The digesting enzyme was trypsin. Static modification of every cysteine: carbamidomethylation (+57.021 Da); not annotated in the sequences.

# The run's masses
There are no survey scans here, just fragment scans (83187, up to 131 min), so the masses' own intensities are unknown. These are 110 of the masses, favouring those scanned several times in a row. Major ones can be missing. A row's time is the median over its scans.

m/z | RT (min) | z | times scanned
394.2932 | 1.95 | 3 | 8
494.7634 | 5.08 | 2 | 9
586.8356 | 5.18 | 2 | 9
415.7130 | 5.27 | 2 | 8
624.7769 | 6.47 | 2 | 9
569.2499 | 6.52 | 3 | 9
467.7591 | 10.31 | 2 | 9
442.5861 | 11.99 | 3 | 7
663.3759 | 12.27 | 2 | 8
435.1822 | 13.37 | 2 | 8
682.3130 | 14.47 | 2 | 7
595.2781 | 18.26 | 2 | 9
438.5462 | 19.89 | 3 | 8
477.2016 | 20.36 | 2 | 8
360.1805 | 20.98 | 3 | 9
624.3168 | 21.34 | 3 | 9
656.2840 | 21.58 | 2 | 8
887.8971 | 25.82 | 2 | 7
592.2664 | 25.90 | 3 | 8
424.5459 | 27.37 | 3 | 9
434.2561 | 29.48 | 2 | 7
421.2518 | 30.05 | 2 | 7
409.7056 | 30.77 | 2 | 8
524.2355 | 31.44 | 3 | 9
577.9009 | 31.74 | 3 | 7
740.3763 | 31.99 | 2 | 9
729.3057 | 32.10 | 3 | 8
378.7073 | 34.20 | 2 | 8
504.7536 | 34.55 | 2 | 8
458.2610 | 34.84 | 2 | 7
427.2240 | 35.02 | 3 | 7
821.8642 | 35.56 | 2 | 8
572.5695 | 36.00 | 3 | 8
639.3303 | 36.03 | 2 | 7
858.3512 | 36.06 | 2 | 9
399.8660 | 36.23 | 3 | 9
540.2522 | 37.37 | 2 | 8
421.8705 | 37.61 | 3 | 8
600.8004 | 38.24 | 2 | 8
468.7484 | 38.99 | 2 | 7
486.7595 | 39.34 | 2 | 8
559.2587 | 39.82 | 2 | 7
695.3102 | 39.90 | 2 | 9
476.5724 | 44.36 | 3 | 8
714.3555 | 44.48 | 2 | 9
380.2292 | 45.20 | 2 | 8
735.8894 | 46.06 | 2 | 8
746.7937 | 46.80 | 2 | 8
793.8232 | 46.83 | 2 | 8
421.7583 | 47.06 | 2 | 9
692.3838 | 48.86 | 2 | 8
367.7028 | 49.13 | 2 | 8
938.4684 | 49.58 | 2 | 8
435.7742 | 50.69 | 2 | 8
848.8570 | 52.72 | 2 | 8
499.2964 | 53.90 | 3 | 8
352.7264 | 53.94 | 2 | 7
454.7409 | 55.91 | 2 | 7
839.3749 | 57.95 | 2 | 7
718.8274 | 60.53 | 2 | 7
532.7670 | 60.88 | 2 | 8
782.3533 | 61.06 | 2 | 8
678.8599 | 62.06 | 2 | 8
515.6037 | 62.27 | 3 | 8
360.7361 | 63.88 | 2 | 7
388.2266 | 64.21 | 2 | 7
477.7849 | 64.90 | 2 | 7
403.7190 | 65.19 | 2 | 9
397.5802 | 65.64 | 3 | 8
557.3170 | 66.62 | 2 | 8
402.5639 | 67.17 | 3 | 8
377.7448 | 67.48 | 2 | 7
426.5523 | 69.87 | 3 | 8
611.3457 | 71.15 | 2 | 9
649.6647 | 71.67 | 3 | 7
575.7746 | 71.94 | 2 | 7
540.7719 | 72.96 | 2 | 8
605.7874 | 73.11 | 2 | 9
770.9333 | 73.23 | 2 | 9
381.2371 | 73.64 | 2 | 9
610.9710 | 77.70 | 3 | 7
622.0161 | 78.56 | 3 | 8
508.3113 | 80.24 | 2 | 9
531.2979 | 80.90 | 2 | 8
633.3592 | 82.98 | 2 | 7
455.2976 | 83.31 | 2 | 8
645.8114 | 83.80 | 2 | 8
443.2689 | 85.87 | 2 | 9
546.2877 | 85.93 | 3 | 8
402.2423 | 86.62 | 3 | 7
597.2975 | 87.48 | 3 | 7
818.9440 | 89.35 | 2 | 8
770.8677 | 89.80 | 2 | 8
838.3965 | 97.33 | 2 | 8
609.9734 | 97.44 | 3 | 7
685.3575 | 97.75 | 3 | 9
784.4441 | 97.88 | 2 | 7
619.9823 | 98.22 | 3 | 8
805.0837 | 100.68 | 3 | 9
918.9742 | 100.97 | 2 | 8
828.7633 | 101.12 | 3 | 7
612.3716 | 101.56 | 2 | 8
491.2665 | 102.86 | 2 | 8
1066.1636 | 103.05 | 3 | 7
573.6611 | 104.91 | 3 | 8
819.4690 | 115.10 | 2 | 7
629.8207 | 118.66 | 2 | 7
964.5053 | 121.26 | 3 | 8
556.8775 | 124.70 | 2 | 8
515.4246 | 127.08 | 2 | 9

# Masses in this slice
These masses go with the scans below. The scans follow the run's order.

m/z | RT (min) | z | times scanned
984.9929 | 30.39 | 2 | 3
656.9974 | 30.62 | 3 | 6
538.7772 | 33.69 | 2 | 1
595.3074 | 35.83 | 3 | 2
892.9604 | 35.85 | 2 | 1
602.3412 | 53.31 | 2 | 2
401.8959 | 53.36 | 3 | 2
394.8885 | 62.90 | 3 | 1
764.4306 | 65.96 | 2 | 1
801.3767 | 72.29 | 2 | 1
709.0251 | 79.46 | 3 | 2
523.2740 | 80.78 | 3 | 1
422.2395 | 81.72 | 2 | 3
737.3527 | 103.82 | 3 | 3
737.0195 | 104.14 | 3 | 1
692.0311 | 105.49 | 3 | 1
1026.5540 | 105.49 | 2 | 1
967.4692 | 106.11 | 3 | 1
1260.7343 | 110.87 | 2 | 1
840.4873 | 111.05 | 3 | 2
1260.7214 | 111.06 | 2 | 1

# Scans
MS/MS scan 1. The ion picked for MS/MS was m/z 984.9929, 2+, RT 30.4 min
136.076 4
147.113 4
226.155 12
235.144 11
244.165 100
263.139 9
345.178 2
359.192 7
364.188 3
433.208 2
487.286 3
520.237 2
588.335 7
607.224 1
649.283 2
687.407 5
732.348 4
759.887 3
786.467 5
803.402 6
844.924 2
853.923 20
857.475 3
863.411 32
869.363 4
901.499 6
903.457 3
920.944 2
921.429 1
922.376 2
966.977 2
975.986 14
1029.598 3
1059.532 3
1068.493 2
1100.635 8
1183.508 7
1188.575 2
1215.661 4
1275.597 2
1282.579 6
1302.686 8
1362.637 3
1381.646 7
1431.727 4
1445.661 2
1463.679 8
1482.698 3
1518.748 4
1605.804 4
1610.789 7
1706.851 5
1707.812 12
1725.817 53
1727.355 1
Likeliest peptide: YVTSSESDAKDVVTKDPK (0.99)
Fragment matches: 136.076 [immonium Y] | 147.113 [y1] | 226.155 [y2-H2O] | 235.144 [a2] | 244.165 [y2] | 263.139 [b2] | 345.178 [int. TKD] | 359.192 [y3] | 364.188 [b3] | 433.208 [b4-H2O] | 487.286 [y4] | 520.237 [b5-H2O] | 588.335 [y5] | 649.283 [b6-H2O] | 687.407 [y6] | 759.887 [y14 2+] | 786.467 [y7] | 803.402 [y15 2+] | 844.924 [y16-H2O 2+] | 853.923 [y16 2+] | 863.411 [b16 2+] | 869.363 [b8] | 901.499 [y8] | 903.457 [y17 2+] | 922.376 [b9-H2O] | 975.986 [prec-H2O 2+] | 1029.598 [y9] | 1068.493 [b10] | 1100.635 [y10] | 1183.508 [b11] | 1215.661 [y11] | 1282.579 [b12] | 1302.686 [y12] | 1381.646 [b13] | 1431.727 [y13] | 1482.698 [b14] | 1518.748 [y14] | 1605.804 [y15] | 1610.789 [b15] | 1706.851 [y16] | 1707.812 [b16-H2O] | 1725.817 [b16]

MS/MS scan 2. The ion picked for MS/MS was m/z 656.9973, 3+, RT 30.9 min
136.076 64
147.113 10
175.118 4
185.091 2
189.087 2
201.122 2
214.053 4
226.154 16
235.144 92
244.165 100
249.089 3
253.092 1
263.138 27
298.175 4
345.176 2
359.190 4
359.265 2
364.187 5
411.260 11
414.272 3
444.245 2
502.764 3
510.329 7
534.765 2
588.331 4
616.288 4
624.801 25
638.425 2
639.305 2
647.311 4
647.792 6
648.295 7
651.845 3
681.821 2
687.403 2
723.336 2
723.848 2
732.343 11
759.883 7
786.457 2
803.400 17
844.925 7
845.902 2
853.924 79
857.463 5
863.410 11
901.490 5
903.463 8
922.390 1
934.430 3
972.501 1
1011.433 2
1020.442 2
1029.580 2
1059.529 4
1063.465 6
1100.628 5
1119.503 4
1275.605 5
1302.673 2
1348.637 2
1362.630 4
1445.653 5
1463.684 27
The same neutral mass as scan 1, at another charge. Shared peaks include scan 1's y8, y9, y10, y12, y14 2+, y15 2+, y16 2+ and y17 2+.
Likeliest peptide: YVTSSESDAKDVVTKDPK (0.99)
Fragment matches: 136.076 [immonium Y] | 147.113 [y1] | 189.087 [int. TS] | 201.122 [int. VT] | 226.154 [y2-H2O] | 235.144 [a2] | 244.165 [y2] | 263.138 [b2] | 345.176 [int. TKD] | 359.190 [y3] | 364.187 [b3] | 444.245 [int. VTKD] | 588.331 [y5] | 651.845 [y12 2+] | 687.403 [y6] | 759.883 [y14 2+] | 786.457 [y7] | 803.400 [y15 2+] | 844.925 [y16-H2O 2+] | 853.924 [y16 2+] | 863.410 [b16 2+] | 901.490 [y8] | 903.463 [y17 2+] | 922.390 [b9-H2O] | 1029.580 [y9] | 1100.628 [y10] | 1302.673 [y12]

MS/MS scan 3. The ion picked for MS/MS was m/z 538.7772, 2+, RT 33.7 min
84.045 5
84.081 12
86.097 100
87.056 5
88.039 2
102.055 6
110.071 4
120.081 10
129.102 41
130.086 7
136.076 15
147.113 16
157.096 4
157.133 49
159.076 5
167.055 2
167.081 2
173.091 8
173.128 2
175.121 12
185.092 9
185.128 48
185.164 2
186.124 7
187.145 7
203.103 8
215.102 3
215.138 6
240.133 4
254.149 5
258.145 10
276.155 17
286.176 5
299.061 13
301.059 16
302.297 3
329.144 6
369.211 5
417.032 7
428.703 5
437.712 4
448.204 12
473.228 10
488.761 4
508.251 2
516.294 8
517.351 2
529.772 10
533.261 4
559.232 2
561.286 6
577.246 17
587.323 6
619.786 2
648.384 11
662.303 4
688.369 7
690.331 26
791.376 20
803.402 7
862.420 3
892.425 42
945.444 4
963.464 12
Likeliest peptide: LATTLEGDEK (0.99)
Fragment matches: 84.045 [immonium E-H2O] | 84.081 [immonium K-NH3] | 86.097 [immonium L/I] | 88.039 [immonium D] | 102.055 [immonium E] | 129.102 [y1-H2O] | 130.086 [y1-NH3] | 147.113 [y1] | 157.133 [a2] | 173.091 [int. AT] | 185.092 [int. TT-H2O] | 185.128 [b2] | 187.145 [int. TL-CO] | 203.103 [int. TT] | 215.138 [int. TL] | 258.145 [y2-H2O] | 276.155 [y2] | 286.176 [b3] | 369.211 [b4-H2O] | 437.712 [y8-H2O 2+] | 448.204 [y4] | 473.228 [y9-H2O 2+] | 529.772 [prec-H2O 2+] | 559.232 [y5-H2O] | 577.246 [y5] | 690.331 [y6] | 791.376 [y7] | 892.425 [y8] | 945.444 [y9-H2O] | 963.464 [y9]

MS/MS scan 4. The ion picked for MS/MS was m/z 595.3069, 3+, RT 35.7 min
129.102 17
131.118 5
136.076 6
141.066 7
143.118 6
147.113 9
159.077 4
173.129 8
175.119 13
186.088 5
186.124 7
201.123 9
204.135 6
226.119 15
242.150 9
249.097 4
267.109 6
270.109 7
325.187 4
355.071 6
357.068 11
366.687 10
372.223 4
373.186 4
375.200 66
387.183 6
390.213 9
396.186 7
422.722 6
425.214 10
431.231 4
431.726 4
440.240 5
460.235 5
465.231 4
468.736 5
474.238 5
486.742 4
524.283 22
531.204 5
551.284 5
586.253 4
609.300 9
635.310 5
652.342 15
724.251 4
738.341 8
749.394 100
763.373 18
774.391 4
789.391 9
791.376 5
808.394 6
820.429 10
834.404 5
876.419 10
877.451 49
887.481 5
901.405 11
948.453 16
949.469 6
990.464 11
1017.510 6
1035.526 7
Likeliest peptide: EHKVEANVGAPQVSYR (0.99)
Fragment matches: 136.076 [immonium Y] | 175.119 [y1] | 186.088 [int. AN] | 226.119 [int. PQ] | 249.097 [b2-H2O] | 267.109 [b2] | 325.187 [int. PQV] | 366.687 [y6-NH3 2+] | 375.200 [y6 2+] | 396.186 [b7-NH3 2+] | 425.214 [y3] | 474.238 [b9-NH3 2+] | 524.283 [y4] | 635.310 [y5-NH3] | 652.342 [y5] | 749.394 [y6] | 808.394 [b7] | 820.429 [y7] | 877.451 [y8] | 1017.510 [b10-H2O] | 1035.526 [b10]

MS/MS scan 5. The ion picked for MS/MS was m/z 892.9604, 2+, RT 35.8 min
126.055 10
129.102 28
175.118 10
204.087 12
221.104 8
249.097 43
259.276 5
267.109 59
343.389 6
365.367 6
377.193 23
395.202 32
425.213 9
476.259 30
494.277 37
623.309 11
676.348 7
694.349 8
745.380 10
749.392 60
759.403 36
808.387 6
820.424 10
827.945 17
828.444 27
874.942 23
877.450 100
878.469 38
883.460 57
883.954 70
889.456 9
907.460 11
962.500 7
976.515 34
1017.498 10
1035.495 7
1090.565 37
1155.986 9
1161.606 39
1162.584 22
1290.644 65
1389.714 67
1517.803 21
Likeliest peptide: EHKVEANVGAPQVSYR via the M+1 peak (0.99)
Fragment matches: 175.118 [y1] | 249.097 [b2-H2O] | 267.109 [b2] | 377.193 [b3-H2O] | 395.202 [b3] | 425.213 [y3] | 476.259 [b4-H2O] | 494.277 [b4] | 623.309 [b5] | 676.348 [b6-H2O] | 694.349 [b6] | 749.392 [y6] | 759.403 [y14 2+] | 808.387 [b7] | 820.424 [y7] | 827.945 [y15 2+] | 828.444 [y15 2+ isotope] | 877.450 [y8] | 883.460 [prec-H2O 2+] | 883.954 [prec-NH3 2+] | 889.456 [b8-H2O] | 907.460 [b8] | 976.515 [y9] | 1017.498 [b10-H2O] | 1090.565 [y10] | 1161.606 [y11] | 1290.644 [y12] | 1389.714 [y13] | 1517.803 [y14]

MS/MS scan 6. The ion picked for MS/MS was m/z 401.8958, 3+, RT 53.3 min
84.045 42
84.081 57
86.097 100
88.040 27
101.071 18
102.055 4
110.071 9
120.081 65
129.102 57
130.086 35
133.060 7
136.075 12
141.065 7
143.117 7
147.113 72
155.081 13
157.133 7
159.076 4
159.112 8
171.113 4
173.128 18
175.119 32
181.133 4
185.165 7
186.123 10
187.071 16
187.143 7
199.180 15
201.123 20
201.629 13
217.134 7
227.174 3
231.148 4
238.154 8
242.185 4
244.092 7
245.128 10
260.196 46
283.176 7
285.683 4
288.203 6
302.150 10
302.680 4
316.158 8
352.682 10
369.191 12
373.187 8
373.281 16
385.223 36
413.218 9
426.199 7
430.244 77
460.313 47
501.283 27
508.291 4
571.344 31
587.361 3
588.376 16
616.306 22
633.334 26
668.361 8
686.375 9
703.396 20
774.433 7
Likeliest peptide: KGPFADQSLLK (0.99)
Fragment matches: 84.045 [immonium Q-NH3] | 84.081 [immonium K-NH3] | 86.097 [immonium L/I] | 88.040 [immonium D] | 101.071 [immonium Q] | 120.081 [immonium F] | 129.102 [y1-H2O] | 130.086 [y1-NH3] | 147.113 [y1] | 155.081 [int. GP] | 159.076 [int. AD-CO] | 173.128 [int. SL-CO] | 186.123 [b2] | 187.071 [int. AD] | 187.143 [y3 2+] | 199.180 [int. LL-CO] | 201.123 [int. SL] | 217.134 [int. PF-CO] | 227.174 [int. LL] | 242.185 [y2-H2O] | 244.092 [int. DQ] | 245.128 [int. PF] | 260.196 [y2] | 283.176 [b3] | 285.683 [y5-H2O 2+] | 302.150 [int. GPF] | 373.187 [int. GPFA] | 373.281 [y3] | 413.218 [b4-NH3] | 430.244 [b4] | 460.313 [y4] | 501.283 [b5] | 571.344 [y5-NH3] | 588.376 [y5] | 616.306 [b6] | 686.375 [y6-NH3] | 703.396 [y6] | 774.433 [y7]

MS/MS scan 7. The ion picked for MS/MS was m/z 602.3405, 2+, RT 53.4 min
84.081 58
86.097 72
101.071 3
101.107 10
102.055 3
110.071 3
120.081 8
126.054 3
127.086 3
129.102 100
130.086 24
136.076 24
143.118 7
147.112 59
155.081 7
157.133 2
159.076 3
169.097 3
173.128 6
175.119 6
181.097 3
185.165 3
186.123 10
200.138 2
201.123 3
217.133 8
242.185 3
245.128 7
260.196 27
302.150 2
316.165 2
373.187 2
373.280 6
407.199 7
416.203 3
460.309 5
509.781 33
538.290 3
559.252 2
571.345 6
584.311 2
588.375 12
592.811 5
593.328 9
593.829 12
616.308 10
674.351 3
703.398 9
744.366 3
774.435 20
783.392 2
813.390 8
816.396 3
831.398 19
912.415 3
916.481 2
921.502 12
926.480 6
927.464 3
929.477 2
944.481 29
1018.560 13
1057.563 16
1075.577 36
Same neutral mass as scan 6, at another charge and at about the same time. Recurring here: scan 6's b6, y1, y2, y3, y4, y5, y6 and y7.
Likeliest peptide: KGPFADQSLLK (0.99)
Fragment matches: 84.081 [immonium K-NH3] | 86.097 [immonium L/I] | 101.071 [immonium Q] | 101.107 [a1] | 120.081 [immonium F] | 127.086 [int. GP-CO] | 129.102 [y1-H2O] | 130.086 [y1-NH3] | 147.112 [y1] | 155.081 [int. GP] | 169.097 [b2-NH3] | 173.128 [int. SL-CO] | 186.123 [b2] | 201.123 [int. SL] | 217.133 [int. PF-CO] | 242.185 [y2-H2O] | 245.128 [int. PF] | 260.196 [y2] | 302.150 [int. GPF] | 316.165 [int. PFA] | 373.187 [int. GPFA] | 373.280 [y3] | 407.199 [b8-H2O 2+] | 416.203 [b8 2+] | 460.309 [y4] | 509.781 [y9 2+] | 538.290 [y10 2+] | 559.252 [int. PFADQ] | 571.345 [y5-NH3] | 588.375 [y5] | 593.328 [prec-H2O 2+] | 593.829 [prec-NH3 2+] | 616.308 [b6] | 703.398 [y6] | 744.366 [b7] | 774.435 [y7] | 813.390 [b8-H2O] | 831.398 [b8] | 916.481 [a9] | 921.502 [y8] | 926.480 [b9-H2O] | 927.464 [b9-NH3] | 944.481 [b9] | 1018.560 [y9] | 1057.563 [b10] | 1075.577 [y10]

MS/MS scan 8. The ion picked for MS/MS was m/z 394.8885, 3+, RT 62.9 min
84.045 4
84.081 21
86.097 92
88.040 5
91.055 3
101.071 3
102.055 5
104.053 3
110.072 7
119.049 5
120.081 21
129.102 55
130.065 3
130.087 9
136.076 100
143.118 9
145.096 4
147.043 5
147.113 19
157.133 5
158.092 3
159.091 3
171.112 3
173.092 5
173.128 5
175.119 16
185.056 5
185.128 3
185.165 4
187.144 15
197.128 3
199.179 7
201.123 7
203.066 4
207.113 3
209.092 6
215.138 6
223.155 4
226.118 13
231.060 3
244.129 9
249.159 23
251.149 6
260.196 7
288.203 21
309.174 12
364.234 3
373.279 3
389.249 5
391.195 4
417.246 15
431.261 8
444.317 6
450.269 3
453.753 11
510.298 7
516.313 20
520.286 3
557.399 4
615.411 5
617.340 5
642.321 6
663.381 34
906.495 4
Likeliest peptide: YIDKFVELR (0.99)
Fragment matches: 84.045 [immonium E-H2O] | 84.081 [immonium K-NH3] | 86.097 [immonium L/I] | 88.040 [immonium D] | 102.055 [immonium E] | 120.081 [immonium F] | 136.076 [immonium Y] | 158.092 [y1-NH3] | 175.119 [y1] | 244.129 [int. DK] | 249.159 [a2] | 288.203 [y2] | 391.195 [int. DKF] | 417.246 [y3] | 453.753 [y7 2+] | 510.298 [y8 2+] | 516.313 [y4] | 663.381 [y5] | 906.495 [y7]

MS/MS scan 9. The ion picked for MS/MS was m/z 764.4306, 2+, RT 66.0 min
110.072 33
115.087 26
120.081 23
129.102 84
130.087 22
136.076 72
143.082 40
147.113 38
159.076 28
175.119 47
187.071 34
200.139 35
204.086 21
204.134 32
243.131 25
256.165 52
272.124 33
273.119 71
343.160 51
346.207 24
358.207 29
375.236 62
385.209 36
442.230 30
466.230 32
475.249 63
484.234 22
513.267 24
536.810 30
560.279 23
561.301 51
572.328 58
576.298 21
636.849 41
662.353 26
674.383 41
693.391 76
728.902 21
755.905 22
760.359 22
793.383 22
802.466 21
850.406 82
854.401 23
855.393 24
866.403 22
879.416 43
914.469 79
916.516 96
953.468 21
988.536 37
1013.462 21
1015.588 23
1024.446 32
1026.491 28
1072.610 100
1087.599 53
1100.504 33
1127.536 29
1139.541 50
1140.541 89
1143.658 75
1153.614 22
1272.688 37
Likeliest peptide: AALEAGVNKLADTVR (0.99)
Fragment matches: 115.087 [a2] | 143.082 [b2] | 175.119 [y1] | 256.165 [b3] | 358.207 [y3-NH3] | 375.236 [y3] | 385.209 [b4] | 513.267 [b6] | 536.810 [y10 2+] | 561.301 [y5] | 572.328 [y11 2+] | 636.849 [y12 2+] | 674.383 [y6] | 693.391 [y13 2+] | 728.902 [y14 2+] | 916.516 [y8] | 1015.588 [y9] | 1072.610 [y10] | 1143.658 [y11] | 1153.614 [b12] | 1272.688 [y12]
Probable second peptide in the scan: TLHPDNM(+15.99)AAGPASYGMTDTLGR (3+), giving 793.383 [y7] | 850.406 [y8] | 1024.446 [b10] | 1100.504 [y10]

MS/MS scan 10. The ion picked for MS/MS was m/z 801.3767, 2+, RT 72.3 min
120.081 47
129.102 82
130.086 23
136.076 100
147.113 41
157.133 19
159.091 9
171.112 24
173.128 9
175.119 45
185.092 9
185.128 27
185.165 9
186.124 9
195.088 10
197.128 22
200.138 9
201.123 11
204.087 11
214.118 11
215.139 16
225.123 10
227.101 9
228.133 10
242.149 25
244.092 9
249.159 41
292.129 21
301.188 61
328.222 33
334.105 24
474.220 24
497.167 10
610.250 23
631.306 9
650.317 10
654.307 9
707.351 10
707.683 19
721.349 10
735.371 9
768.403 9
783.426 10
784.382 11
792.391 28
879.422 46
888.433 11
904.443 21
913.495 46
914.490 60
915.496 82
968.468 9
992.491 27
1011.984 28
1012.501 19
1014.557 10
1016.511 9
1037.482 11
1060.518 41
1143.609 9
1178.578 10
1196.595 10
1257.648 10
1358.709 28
Likeliest peptide: YIM(+15.99)DAISAAGYEPGK (0.99)
Fragment matches: 129.102 [y1-H2O] | 130.086 [y1-NH3] | 136.076 [immonium Y] | 147.113 [y1] | 186.124 [y2-H2O] | 249.159 [a2] | 292.129 [int. AGY] | 301.188 [y3] | 334.105 [int. M(+15.99)DA] | 610.250 [b5] | 650.317 [y6] | 654.307 [y13-H2O 2+] | 721.349 [y7] | 792.391 [y8] | 879.422 [y9] | 992.491 [y10] | 1178.578 [y12]

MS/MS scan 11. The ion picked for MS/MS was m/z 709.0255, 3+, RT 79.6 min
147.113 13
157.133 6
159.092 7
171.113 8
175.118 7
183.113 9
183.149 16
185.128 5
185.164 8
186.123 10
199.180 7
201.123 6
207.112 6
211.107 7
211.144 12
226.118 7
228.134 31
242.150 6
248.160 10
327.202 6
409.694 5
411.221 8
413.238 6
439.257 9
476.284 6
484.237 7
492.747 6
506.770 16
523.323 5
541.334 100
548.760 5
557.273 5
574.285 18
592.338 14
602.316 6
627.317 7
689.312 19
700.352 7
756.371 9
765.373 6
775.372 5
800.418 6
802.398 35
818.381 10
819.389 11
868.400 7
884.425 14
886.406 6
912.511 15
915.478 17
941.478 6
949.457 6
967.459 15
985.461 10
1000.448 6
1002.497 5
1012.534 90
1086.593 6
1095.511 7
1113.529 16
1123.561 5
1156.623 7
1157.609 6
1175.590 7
Likeliest peptide: LNVYHEQTQPLIDYYTK (0.99)
Fragment matches: 147.113 [y1] | 183.149 [int. PL-CO] | 211.107 [b2-NH3] | 211.144 [int. PL] | 226.118 [int. QP] | 228.134 [b2] | 248.160 [y2] | 327.202 [b3] | 411.221 [y3] | 439.257 [int. PLID] | 484.237 [b8-H2O 2+] | 506.770 [y8 2+] | 548.760 [b9-NH3 2+] | 557.273 [b9 2+] | 574.285 [y4] | 602.316 [int. PLIDY] | 689.312 [y5] | 756.371 [b6] | 802.398 [y6] | 884.425 [b7] | 915.478 [y7] | 967.459 [b8-H2O] | 1012.534 [y8] | 1095.511 [b9-H2O] | 1113.529 [b9] | 1123.561 [y9-NH3]

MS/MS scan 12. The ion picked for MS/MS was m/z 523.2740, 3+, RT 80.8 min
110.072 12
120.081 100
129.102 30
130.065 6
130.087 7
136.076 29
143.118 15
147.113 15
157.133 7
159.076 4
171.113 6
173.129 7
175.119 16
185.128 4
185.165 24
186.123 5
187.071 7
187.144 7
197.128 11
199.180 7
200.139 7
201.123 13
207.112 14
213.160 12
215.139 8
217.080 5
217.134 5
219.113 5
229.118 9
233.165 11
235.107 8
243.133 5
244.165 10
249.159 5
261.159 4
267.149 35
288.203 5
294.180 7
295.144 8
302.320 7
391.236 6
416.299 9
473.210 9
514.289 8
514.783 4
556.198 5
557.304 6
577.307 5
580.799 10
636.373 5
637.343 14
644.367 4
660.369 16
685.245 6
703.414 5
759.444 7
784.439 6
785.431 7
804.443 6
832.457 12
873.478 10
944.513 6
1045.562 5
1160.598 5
Likeliest peptide: not identified

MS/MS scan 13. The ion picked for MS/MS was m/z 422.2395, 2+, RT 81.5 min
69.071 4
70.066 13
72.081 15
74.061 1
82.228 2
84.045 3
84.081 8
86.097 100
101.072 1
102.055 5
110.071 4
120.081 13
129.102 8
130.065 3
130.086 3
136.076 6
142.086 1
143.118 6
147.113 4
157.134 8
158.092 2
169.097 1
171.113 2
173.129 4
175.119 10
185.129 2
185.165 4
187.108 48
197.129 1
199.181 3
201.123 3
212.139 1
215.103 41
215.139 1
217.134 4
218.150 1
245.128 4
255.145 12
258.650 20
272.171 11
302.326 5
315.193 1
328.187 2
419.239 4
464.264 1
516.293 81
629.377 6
Likeliest peptide: DVIPFPR (0.75); other (0.25)
Fragment matches: 70.066 [immonium P] | 72.081 [immonium V] | 86.097 [immonium L/I] | 120.081 [immonium F] | 158.092 [y1-NH3] | 175.119 [y1] | 187.108 [a2] | 215.103 [b2] | 217.134 [int. PF-CO] | 245.128 [int. PF] | 255.145 [y2-NH3] | 258.650 [y4 2+] | 272.171 [y2] | 315.193 [y5 2+] | 328.187 [b3] | 419.239 [y3] | 516.293 [y4] | 629.377 [y5]

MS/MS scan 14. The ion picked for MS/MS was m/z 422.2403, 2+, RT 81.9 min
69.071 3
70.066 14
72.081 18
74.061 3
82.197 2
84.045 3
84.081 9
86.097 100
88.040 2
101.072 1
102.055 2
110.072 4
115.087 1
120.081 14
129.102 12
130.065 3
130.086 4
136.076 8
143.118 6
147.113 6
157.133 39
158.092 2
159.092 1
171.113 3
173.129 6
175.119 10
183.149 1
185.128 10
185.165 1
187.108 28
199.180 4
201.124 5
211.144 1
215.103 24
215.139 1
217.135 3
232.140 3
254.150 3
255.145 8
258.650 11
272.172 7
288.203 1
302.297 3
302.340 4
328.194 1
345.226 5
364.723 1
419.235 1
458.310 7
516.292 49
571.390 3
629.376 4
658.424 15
Likeliest peptide: DVIPFPR (0.95)
Fragment matches: 70.066 [immonium P] | 72.081 [immonium V] | 86.097 [immonium L/I] | 88.040 [a1] | 120.081 [immonium F] | 158.092 [y1-NH3] | 175.119 [y1] | 183.149 [int. IP-CO] | 187.108 [a2] | 211.144 [int. IP] | 215.103 [b2] | 255.145 [y2-NH3] | 258.650 [y4 2+] | 272.172 [y2] | 364.723 [y6 2+] | 419.235 [y3] | 516.292 [y4] | 629.376 [y5]

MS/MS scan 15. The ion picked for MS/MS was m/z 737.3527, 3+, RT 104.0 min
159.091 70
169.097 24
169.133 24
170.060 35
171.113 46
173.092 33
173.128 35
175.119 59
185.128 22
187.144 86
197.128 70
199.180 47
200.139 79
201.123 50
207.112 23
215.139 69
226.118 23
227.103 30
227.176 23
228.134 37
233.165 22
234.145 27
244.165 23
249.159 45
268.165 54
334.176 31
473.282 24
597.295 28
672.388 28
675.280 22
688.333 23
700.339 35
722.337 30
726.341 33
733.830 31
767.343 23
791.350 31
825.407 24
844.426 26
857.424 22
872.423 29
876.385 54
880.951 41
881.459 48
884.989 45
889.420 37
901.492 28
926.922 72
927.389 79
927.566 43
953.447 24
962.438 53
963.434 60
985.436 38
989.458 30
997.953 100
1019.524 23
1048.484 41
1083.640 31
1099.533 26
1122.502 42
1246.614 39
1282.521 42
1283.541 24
Likeliest peptide: ITAATGLDALCHCVEAYTSR via the M+1 peak (0.99)
Fragment matches: 175.119 [y1] | 187.144 [a2] | 197.128 [b2-H2O] | 215.139 [b2] | 268.165 [b3-H2O] | 597.295 [y5] | 726.341 [y6] | 733.830 [y12 2+] | 791.350 [y13 2+] | 825.407 [y7] | 876.385 [y15 2+] | 926.922 [y16 2+] | 953.447 [y17-H2O 2+] | 962.438 [y17 2+] | 985.436 [y8] | 989.458 [y18-NH3 2+] | 997.953 [y18 2+] | 1048.484 [y19 2+] | 1122.502 [y9] | 1282.521 [y10]

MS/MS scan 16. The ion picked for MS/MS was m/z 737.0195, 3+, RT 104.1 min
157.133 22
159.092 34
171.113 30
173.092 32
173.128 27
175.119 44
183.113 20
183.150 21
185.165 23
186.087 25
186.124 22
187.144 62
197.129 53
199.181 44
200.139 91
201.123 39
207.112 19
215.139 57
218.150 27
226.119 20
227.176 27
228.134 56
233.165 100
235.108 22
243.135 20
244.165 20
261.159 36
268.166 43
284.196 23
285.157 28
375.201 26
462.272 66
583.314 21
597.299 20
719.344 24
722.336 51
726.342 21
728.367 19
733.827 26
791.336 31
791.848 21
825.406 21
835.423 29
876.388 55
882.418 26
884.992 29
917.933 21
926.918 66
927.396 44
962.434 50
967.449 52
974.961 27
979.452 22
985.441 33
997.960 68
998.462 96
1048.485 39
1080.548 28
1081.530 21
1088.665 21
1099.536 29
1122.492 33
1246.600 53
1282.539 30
Likeliest peptide: ITAATGLDALCHCVEAYTSR (0.99)
Fragment matches: 175.119 [y1] | 187.144 [a2] | 197.129 [b2-H2O] | 215.139 [b2] | 268.166 [b3-H2O] | 597.299 [y5] | 726.342 [y6] | 733.827 [y12 2+] | 791.336 [y13 2+] | 825.406 [y7] | 876.388 [y15 2+] | 926.918 [y16 2+] | 962.434 [y17 2+] | 967.449 [y8-H2O] | 985.441 [y8] | 997.960 [y18 2+] | 998.462 [y18 2+ isotope] | 1048.485 [y19 2+] | 1122.492 [y9] | 1282.539 [y10]

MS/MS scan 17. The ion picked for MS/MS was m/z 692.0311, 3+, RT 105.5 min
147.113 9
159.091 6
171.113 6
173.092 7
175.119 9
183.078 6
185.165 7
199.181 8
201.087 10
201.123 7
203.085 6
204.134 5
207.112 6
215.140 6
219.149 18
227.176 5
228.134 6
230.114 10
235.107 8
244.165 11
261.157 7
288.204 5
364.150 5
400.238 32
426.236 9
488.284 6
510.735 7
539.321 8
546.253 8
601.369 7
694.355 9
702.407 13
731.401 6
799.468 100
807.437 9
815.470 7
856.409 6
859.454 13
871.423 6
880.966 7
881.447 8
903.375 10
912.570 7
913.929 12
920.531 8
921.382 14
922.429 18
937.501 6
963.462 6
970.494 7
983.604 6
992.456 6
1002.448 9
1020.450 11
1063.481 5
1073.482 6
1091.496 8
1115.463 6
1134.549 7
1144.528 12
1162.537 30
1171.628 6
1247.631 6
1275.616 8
Likeliest peptide: EALGEENVGVAALPTINIGGK with a sodium ion in place of a proton (+21.982 Da); the site is not settled (0.90)
Fragment matches: 147.113 [y1] | 171.113 [int. LG] | 173.092 [a2] | 183.078 [b2-H2O] | 201.087 [b2] | 204.134 [y2] | 215.140 [int. TI] | 228.134 [int. IN] | 261.157 [y3] | 400.238 [y8 2+] | 426.236 [int. PTIN] | 488.284 [y5] | 539.321 [int. PTINI] | 601.369 [y6] | 702.407 [y7] | 799.468 [y8] | 880.966 [y18 2+] | 903.375 [b9-H2O] | 921.382 [b9] | 937.501 [y19 2+] | 983.604 [y10] | 1002.448 [b10-H2O] | 1020.450 [b10] | 1073.482 [b11-H2O] | 1091.496 [b11] | 1134.549 [a12] | 1144.528 [b12-H2O] | 1162.537 [b12] | 1247.631 [a13] | 1275.616 [b13]

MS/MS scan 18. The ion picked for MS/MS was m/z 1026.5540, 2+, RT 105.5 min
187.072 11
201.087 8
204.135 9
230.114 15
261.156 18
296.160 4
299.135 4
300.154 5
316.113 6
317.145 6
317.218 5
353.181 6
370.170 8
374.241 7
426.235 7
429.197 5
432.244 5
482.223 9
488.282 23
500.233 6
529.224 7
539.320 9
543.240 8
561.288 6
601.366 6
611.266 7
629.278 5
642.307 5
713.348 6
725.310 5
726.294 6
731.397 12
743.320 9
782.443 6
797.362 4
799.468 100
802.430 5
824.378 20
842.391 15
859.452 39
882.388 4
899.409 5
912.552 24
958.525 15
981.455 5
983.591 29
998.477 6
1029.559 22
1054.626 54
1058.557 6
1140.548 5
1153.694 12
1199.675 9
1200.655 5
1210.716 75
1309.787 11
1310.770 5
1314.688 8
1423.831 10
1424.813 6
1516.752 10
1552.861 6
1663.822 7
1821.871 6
Against scan 17, this peptide measures about 21.98 Da lighter. The peaks in common include scan 17's b2, y2, y3, y5, y6, y8 and y10. Shifted by that mass: that scan's b9 to 899.409, b10 to 998.477, b12 to 1140.548.
Likeliest peptide: EALGEENVGVAALPTINIGGK (0.99)
Fragment matches: 187.072 [int. GE] | 201.087 [b2] | 204.135 [y2] | 261.156 [y3] | 296.160 [b3-H2O] | 300.154 [int. LGE] | 316.113 [int. GEE] | 353.181 [b4-H2O] | 374.241 [y4] | 426.235 [int. PTIN] | 429.197 [int. LGEE] | 482.223 [b5-H2O] | 488.282 [y5] | 500.233 [b5] | 539.320 [int. PTINI] | 601.366 [y6] | 611.266 [b6-H2O] | 629.278 [b6] | 725.310 [b7-H2O] | 726.294 [b7-NH3] | 743.320 [b7] | 782.443 [y8-NH3] | 799.468 [y8] | 824.378 [b8-H2O] | 842.391 [b8] | 882.388 [b9-NH3] | 899.409 [b9] | 912.552 [y9] | 981.455 [b10-NH3] | 983.591 [y10] | 998.477 [b10] | 1054.626 [y11] | 1140.548 [b12] | 1153.694 [y12] | 1210.716 [y13] | 1309.787 [y14] | 1423.831 [y15] | 1552.861 [y16]
Probable second peptide in the scan: TQSAFSDDGLAVGAGLEDLGK (2+), giving 230.114 [b2] | 317.145 [b3] | 317.218 [y3] | 432.244 [y4] | 561.288 [y5] | 731.397 [y7] | 802.430 [y8] | 859.452 [y9] | 958.525 [y10] | 1029.559 [y11] | 1314.688 [y14] | 1516.752 [y16] | 1663.822 [y17]

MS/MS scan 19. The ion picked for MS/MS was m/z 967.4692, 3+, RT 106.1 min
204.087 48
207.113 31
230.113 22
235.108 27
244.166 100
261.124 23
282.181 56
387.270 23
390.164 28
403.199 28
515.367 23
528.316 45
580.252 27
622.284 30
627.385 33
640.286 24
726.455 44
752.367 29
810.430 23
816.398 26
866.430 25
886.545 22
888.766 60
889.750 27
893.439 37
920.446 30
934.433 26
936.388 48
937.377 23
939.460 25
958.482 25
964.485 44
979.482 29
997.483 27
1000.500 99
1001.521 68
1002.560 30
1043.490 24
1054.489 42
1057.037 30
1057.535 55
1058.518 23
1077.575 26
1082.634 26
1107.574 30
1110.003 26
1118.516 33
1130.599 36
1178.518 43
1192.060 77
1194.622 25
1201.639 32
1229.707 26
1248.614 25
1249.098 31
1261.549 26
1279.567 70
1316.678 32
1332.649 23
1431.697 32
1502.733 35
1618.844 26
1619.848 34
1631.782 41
Likeliest peptide: YAPAIFQDDFVEADDAEDEEIKIVR via the M+2 peak (0.99)
Fragment matches: 207.113 [a2] | 235.108 [b2] | 282.181 [int. PAI] | 387.270 [y3] | 403.199 [b4] | 515.367 [y4] | 816.398 [y14 2+] | 886.545 [y7] | 888.766 [y23 3+] | 939.460 [y16 2+] | 1054.489 [y18 2+] | 1110.003 [y19-NH3 2+] | 1118.516 [y19 2+] | 1130.599 [y9] | 1192.060 [y20 2+] | 1201.639 [y10] | 1248.614 [y21 2+] | 1316.678 [y11] | 1332.649 [y23 2+] | 1431.697 [y12] | 1502.733 [y13] | 1631.782 [y14]

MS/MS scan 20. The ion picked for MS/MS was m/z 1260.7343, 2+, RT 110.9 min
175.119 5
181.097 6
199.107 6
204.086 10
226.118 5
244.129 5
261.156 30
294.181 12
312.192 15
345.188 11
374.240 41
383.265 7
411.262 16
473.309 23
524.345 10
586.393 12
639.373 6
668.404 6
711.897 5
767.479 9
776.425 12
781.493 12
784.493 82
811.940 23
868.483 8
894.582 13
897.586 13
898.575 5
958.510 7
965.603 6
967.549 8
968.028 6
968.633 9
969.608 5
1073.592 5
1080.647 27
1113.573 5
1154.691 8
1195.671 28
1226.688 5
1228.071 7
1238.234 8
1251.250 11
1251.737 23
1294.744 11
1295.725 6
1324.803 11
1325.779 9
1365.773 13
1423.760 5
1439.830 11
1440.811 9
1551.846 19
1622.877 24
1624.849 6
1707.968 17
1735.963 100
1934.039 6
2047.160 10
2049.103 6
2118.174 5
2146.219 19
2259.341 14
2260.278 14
Likeliest peptide: TSRPLLIIADDVAGEALPTLVLNK via the M+1 peak (0.99)
Fragment matches: 181.097 [int. PT-H2O] | 199.107 [int. PT] | 244.129 [y2-NH3] | 261.156 [y2] | 294.181 [int. LPT-H2O] | 312.192 [int. LPT] | 345.188 [b3] | 374.240 [y3] | 411.262 [int. PTLV] | 473.309 [y4] | 524.345 [int. PTLVL] | 586.393 [y5] | 668.404 [b6] | 711.897 [b14 2+] | 767.479 [y7-NH3] | 776.425 [b15 2+] | 781.493 [b7] | 784.493 [y7] | 811.940 [b16 2+] | 868.483 [b17 2+] | 894.582 [b8] | 897.586 [y8] | 958.510 [b19-H2O 2+] | 965.603 [b9] | 967.549 [b19 2+] | 1073.592 [b21 2+] | 1080.647 [b10] | 1154.691 [y11] | 1195.671 [b11] | 1251.737 [prec-NH3 2+] | 1294.744 [b12] | 1324.803 [y13] | 1365.773 [b13] | 1439.830 [y14] | 1551.846 [b15] | 1622.877 [b16] | 1707.968 [a17] | 1735.963 [b17] | 1934.039 [b19] | 2047.160 [b20] | 2146.219 [b21]

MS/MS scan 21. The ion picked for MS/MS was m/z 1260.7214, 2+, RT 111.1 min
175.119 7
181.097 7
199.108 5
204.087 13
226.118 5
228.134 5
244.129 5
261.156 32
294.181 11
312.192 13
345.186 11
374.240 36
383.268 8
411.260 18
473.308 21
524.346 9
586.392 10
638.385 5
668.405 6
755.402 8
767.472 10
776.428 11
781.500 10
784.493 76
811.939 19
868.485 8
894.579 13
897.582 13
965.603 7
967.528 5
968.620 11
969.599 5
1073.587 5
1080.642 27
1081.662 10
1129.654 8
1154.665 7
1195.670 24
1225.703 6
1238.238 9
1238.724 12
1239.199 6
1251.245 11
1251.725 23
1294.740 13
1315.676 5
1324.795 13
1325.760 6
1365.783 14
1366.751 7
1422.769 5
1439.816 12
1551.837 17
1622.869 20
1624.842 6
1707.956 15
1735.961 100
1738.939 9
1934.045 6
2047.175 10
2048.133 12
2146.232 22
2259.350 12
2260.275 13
Likeliest peptide: TSRPLLIIADDVAGEALPTLVLNK via the M+1 peak (0.99)
Fragment matches: 181.097 [int. PT-H2O] | 199.108 [int. PT] | 228.134 [int. LN] | 244.129 [y2-NH3] | 261.156 [y2] | 294.181 [int. LPT-H2O] | 312.192 [int. LPT] | 345.186 [b3] | 374.240 [y3] | 411.260 [int. PTLV] | 473.308 [y4] | 524.346 [int. PTLVL] | 586.392 [y5] | 638.385 [int. PTLVLN] | 668.405 [b6] | 767.472 [y7-NH3] | 776.428 [b15 2+] | 781.500 [b7] | 784.493 [y7] | 811.939 [b16 2+] | 868.485 [b17 2+] | 894.579 [b8] | 897.582 [y8] | 965.603 [b9] | 967.528 [b19 2+] | 968.620 [y9] | 1080.642 [b10] | 1154.665 [y11] | 1195.670 [b11] | 1225.703 [y12] | 1251.245 [prec-H2O 2+] | 1251.725 [prec-NH3 2+] | 1294.740 [b12] | 1324.795 [y13] | 1365.783 [b13] | 1422.769 [b14] | 1439.816 [y14] | 1551.837 [b15] | 1622.869 [b16] | 1707.956 [a17] | 1735.961 [b17] | 1738.939 [y17] | 1934.045 [b19] | 2047.175 [b20] | 2146.232 [b21]

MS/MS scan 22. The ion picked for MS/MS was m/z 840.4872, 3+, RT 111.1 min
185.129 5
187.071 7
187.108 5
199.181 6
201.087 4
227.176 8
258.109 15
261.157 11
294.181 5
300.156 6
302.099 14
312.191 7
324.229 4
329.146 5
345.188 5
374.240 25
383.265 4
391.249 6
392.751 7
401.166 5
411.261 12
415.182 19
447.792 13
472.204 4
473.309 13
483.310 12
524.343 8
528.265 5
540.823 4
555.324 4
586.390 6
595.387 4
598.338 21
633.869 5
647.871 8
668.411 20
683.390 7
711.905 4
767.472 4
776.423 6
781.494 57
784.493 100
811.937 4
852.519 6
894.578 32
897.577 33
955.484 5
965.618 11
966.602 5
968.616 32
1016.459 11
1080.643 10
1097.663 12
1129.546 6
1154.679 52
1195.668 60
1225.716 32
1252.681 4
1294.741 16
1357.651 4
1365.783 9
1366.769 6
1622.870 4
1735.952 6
Likeliest peptide: TSRPLLIIADDVAGEALPTLVLNK (0.99)
Fragment matches: 185.129 [int. IA] | 187.071 [int. AD] | 199.181 [int. LL-CO] | 201.087 [int. EA] | 227.176 [int. LL] | 258.109 [int. AGE] | 261.157 [y2] | 294.181 [int. LPT-H2O] | 300.156 [int. IAD] | 302.099 [int. ADD] | 312.191 [int. LPT] | 324.229 [int. PLL] | 329.146 [int. AGEA] | 345.188 [b3] | 374.240 [y3] | 391.249 [b7 2+] | 392.751 [y7 2+] | 401.166 [int. ADDV] | 411.261 [int. PTLV] | 415.182 [int. IADD] | 447.792 [b8 2+] | 473.309 [y4] | 483.310 [b9 2+] | 524.343 [int. PTLVL] | 540.823 [b10 2+] | 555.324 [b5] | 586.390 [y5] | 598.338 [b11 2+] | 647.871 [b12 2+] | 668.411 [b6] | 683.390 [b13 2+] | 711.905 [b14 2+] | 767.472 [y7-NH3] | 776.423 [b15 2+] | 781.494 [b7] | 784.493 [y7] | 811.937 [b16 2+] | 894.578 [b8] | 897.577 [y8] | 965.618 [b9] | 968.616 [y9] | 1080.643 [b10] | 1097.663 [y10] | 1154.679 [y11] | 1195.668 [b11] | 1225.716 [y12] | 1294.741 [b12] | 1365.783 [b13] | 1622.870 [b16] | 1735.952 [b17]

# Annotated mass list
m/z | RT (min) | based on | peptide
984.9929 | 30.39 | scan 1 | YVTSSESDAKDVVTKDPK
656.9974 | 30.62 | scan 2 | YVTSSESDAKDVVTKDPK
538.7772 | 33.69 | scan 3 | LATTLEGDEK
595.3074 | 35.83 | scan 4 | EHKVEANVGAPQVSYR
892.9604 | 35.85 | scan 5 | EHKVEANVGAPQVSYR via the M+1 peak
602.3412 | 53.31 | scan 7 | KGPFADQSLLK
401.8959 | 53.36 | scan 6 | KGPFADQSLLK
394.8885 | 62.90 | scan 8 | YIDKFVELR
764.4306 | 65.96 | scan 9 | AALEAGVNKLADTVR
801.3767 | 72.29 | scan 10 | YIM(+15.99)DAISAAGYEPGK
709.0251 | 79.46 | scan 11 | LNVYHEQTQPLIDYYTK
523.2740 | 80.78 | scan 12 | unlabelled
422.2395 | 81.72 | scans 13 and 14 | DVIPFPR
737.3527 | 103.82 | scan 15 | ITAATGLDALCHCVEAYTSR via the M+1 peak
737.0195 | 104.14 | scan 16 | ITAATGLDALCHCVEAYTSR
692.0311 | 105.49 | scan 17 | EALGEENVGVAALPTINIGGK and a sodium ion in place of a proton (+21.982 Da), position not fixed by the fragments
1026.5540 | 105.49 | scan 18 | EALGEENVGVAALPTINIGGK
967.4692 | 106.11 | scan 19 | YAPAIFQDDFVEADDAEDEEIKIVR via the M+2 peak
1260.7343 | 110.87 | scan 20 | TSRPLLIIADDVAGEALPTLVLNK via the M+1 peak
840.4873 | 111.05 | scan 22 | TSRPLLIIADDVAGEALPTLVLNK
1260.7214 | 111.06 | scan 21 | TSRPLLIIADDVAGEALPTLVLNK via the M+1 peak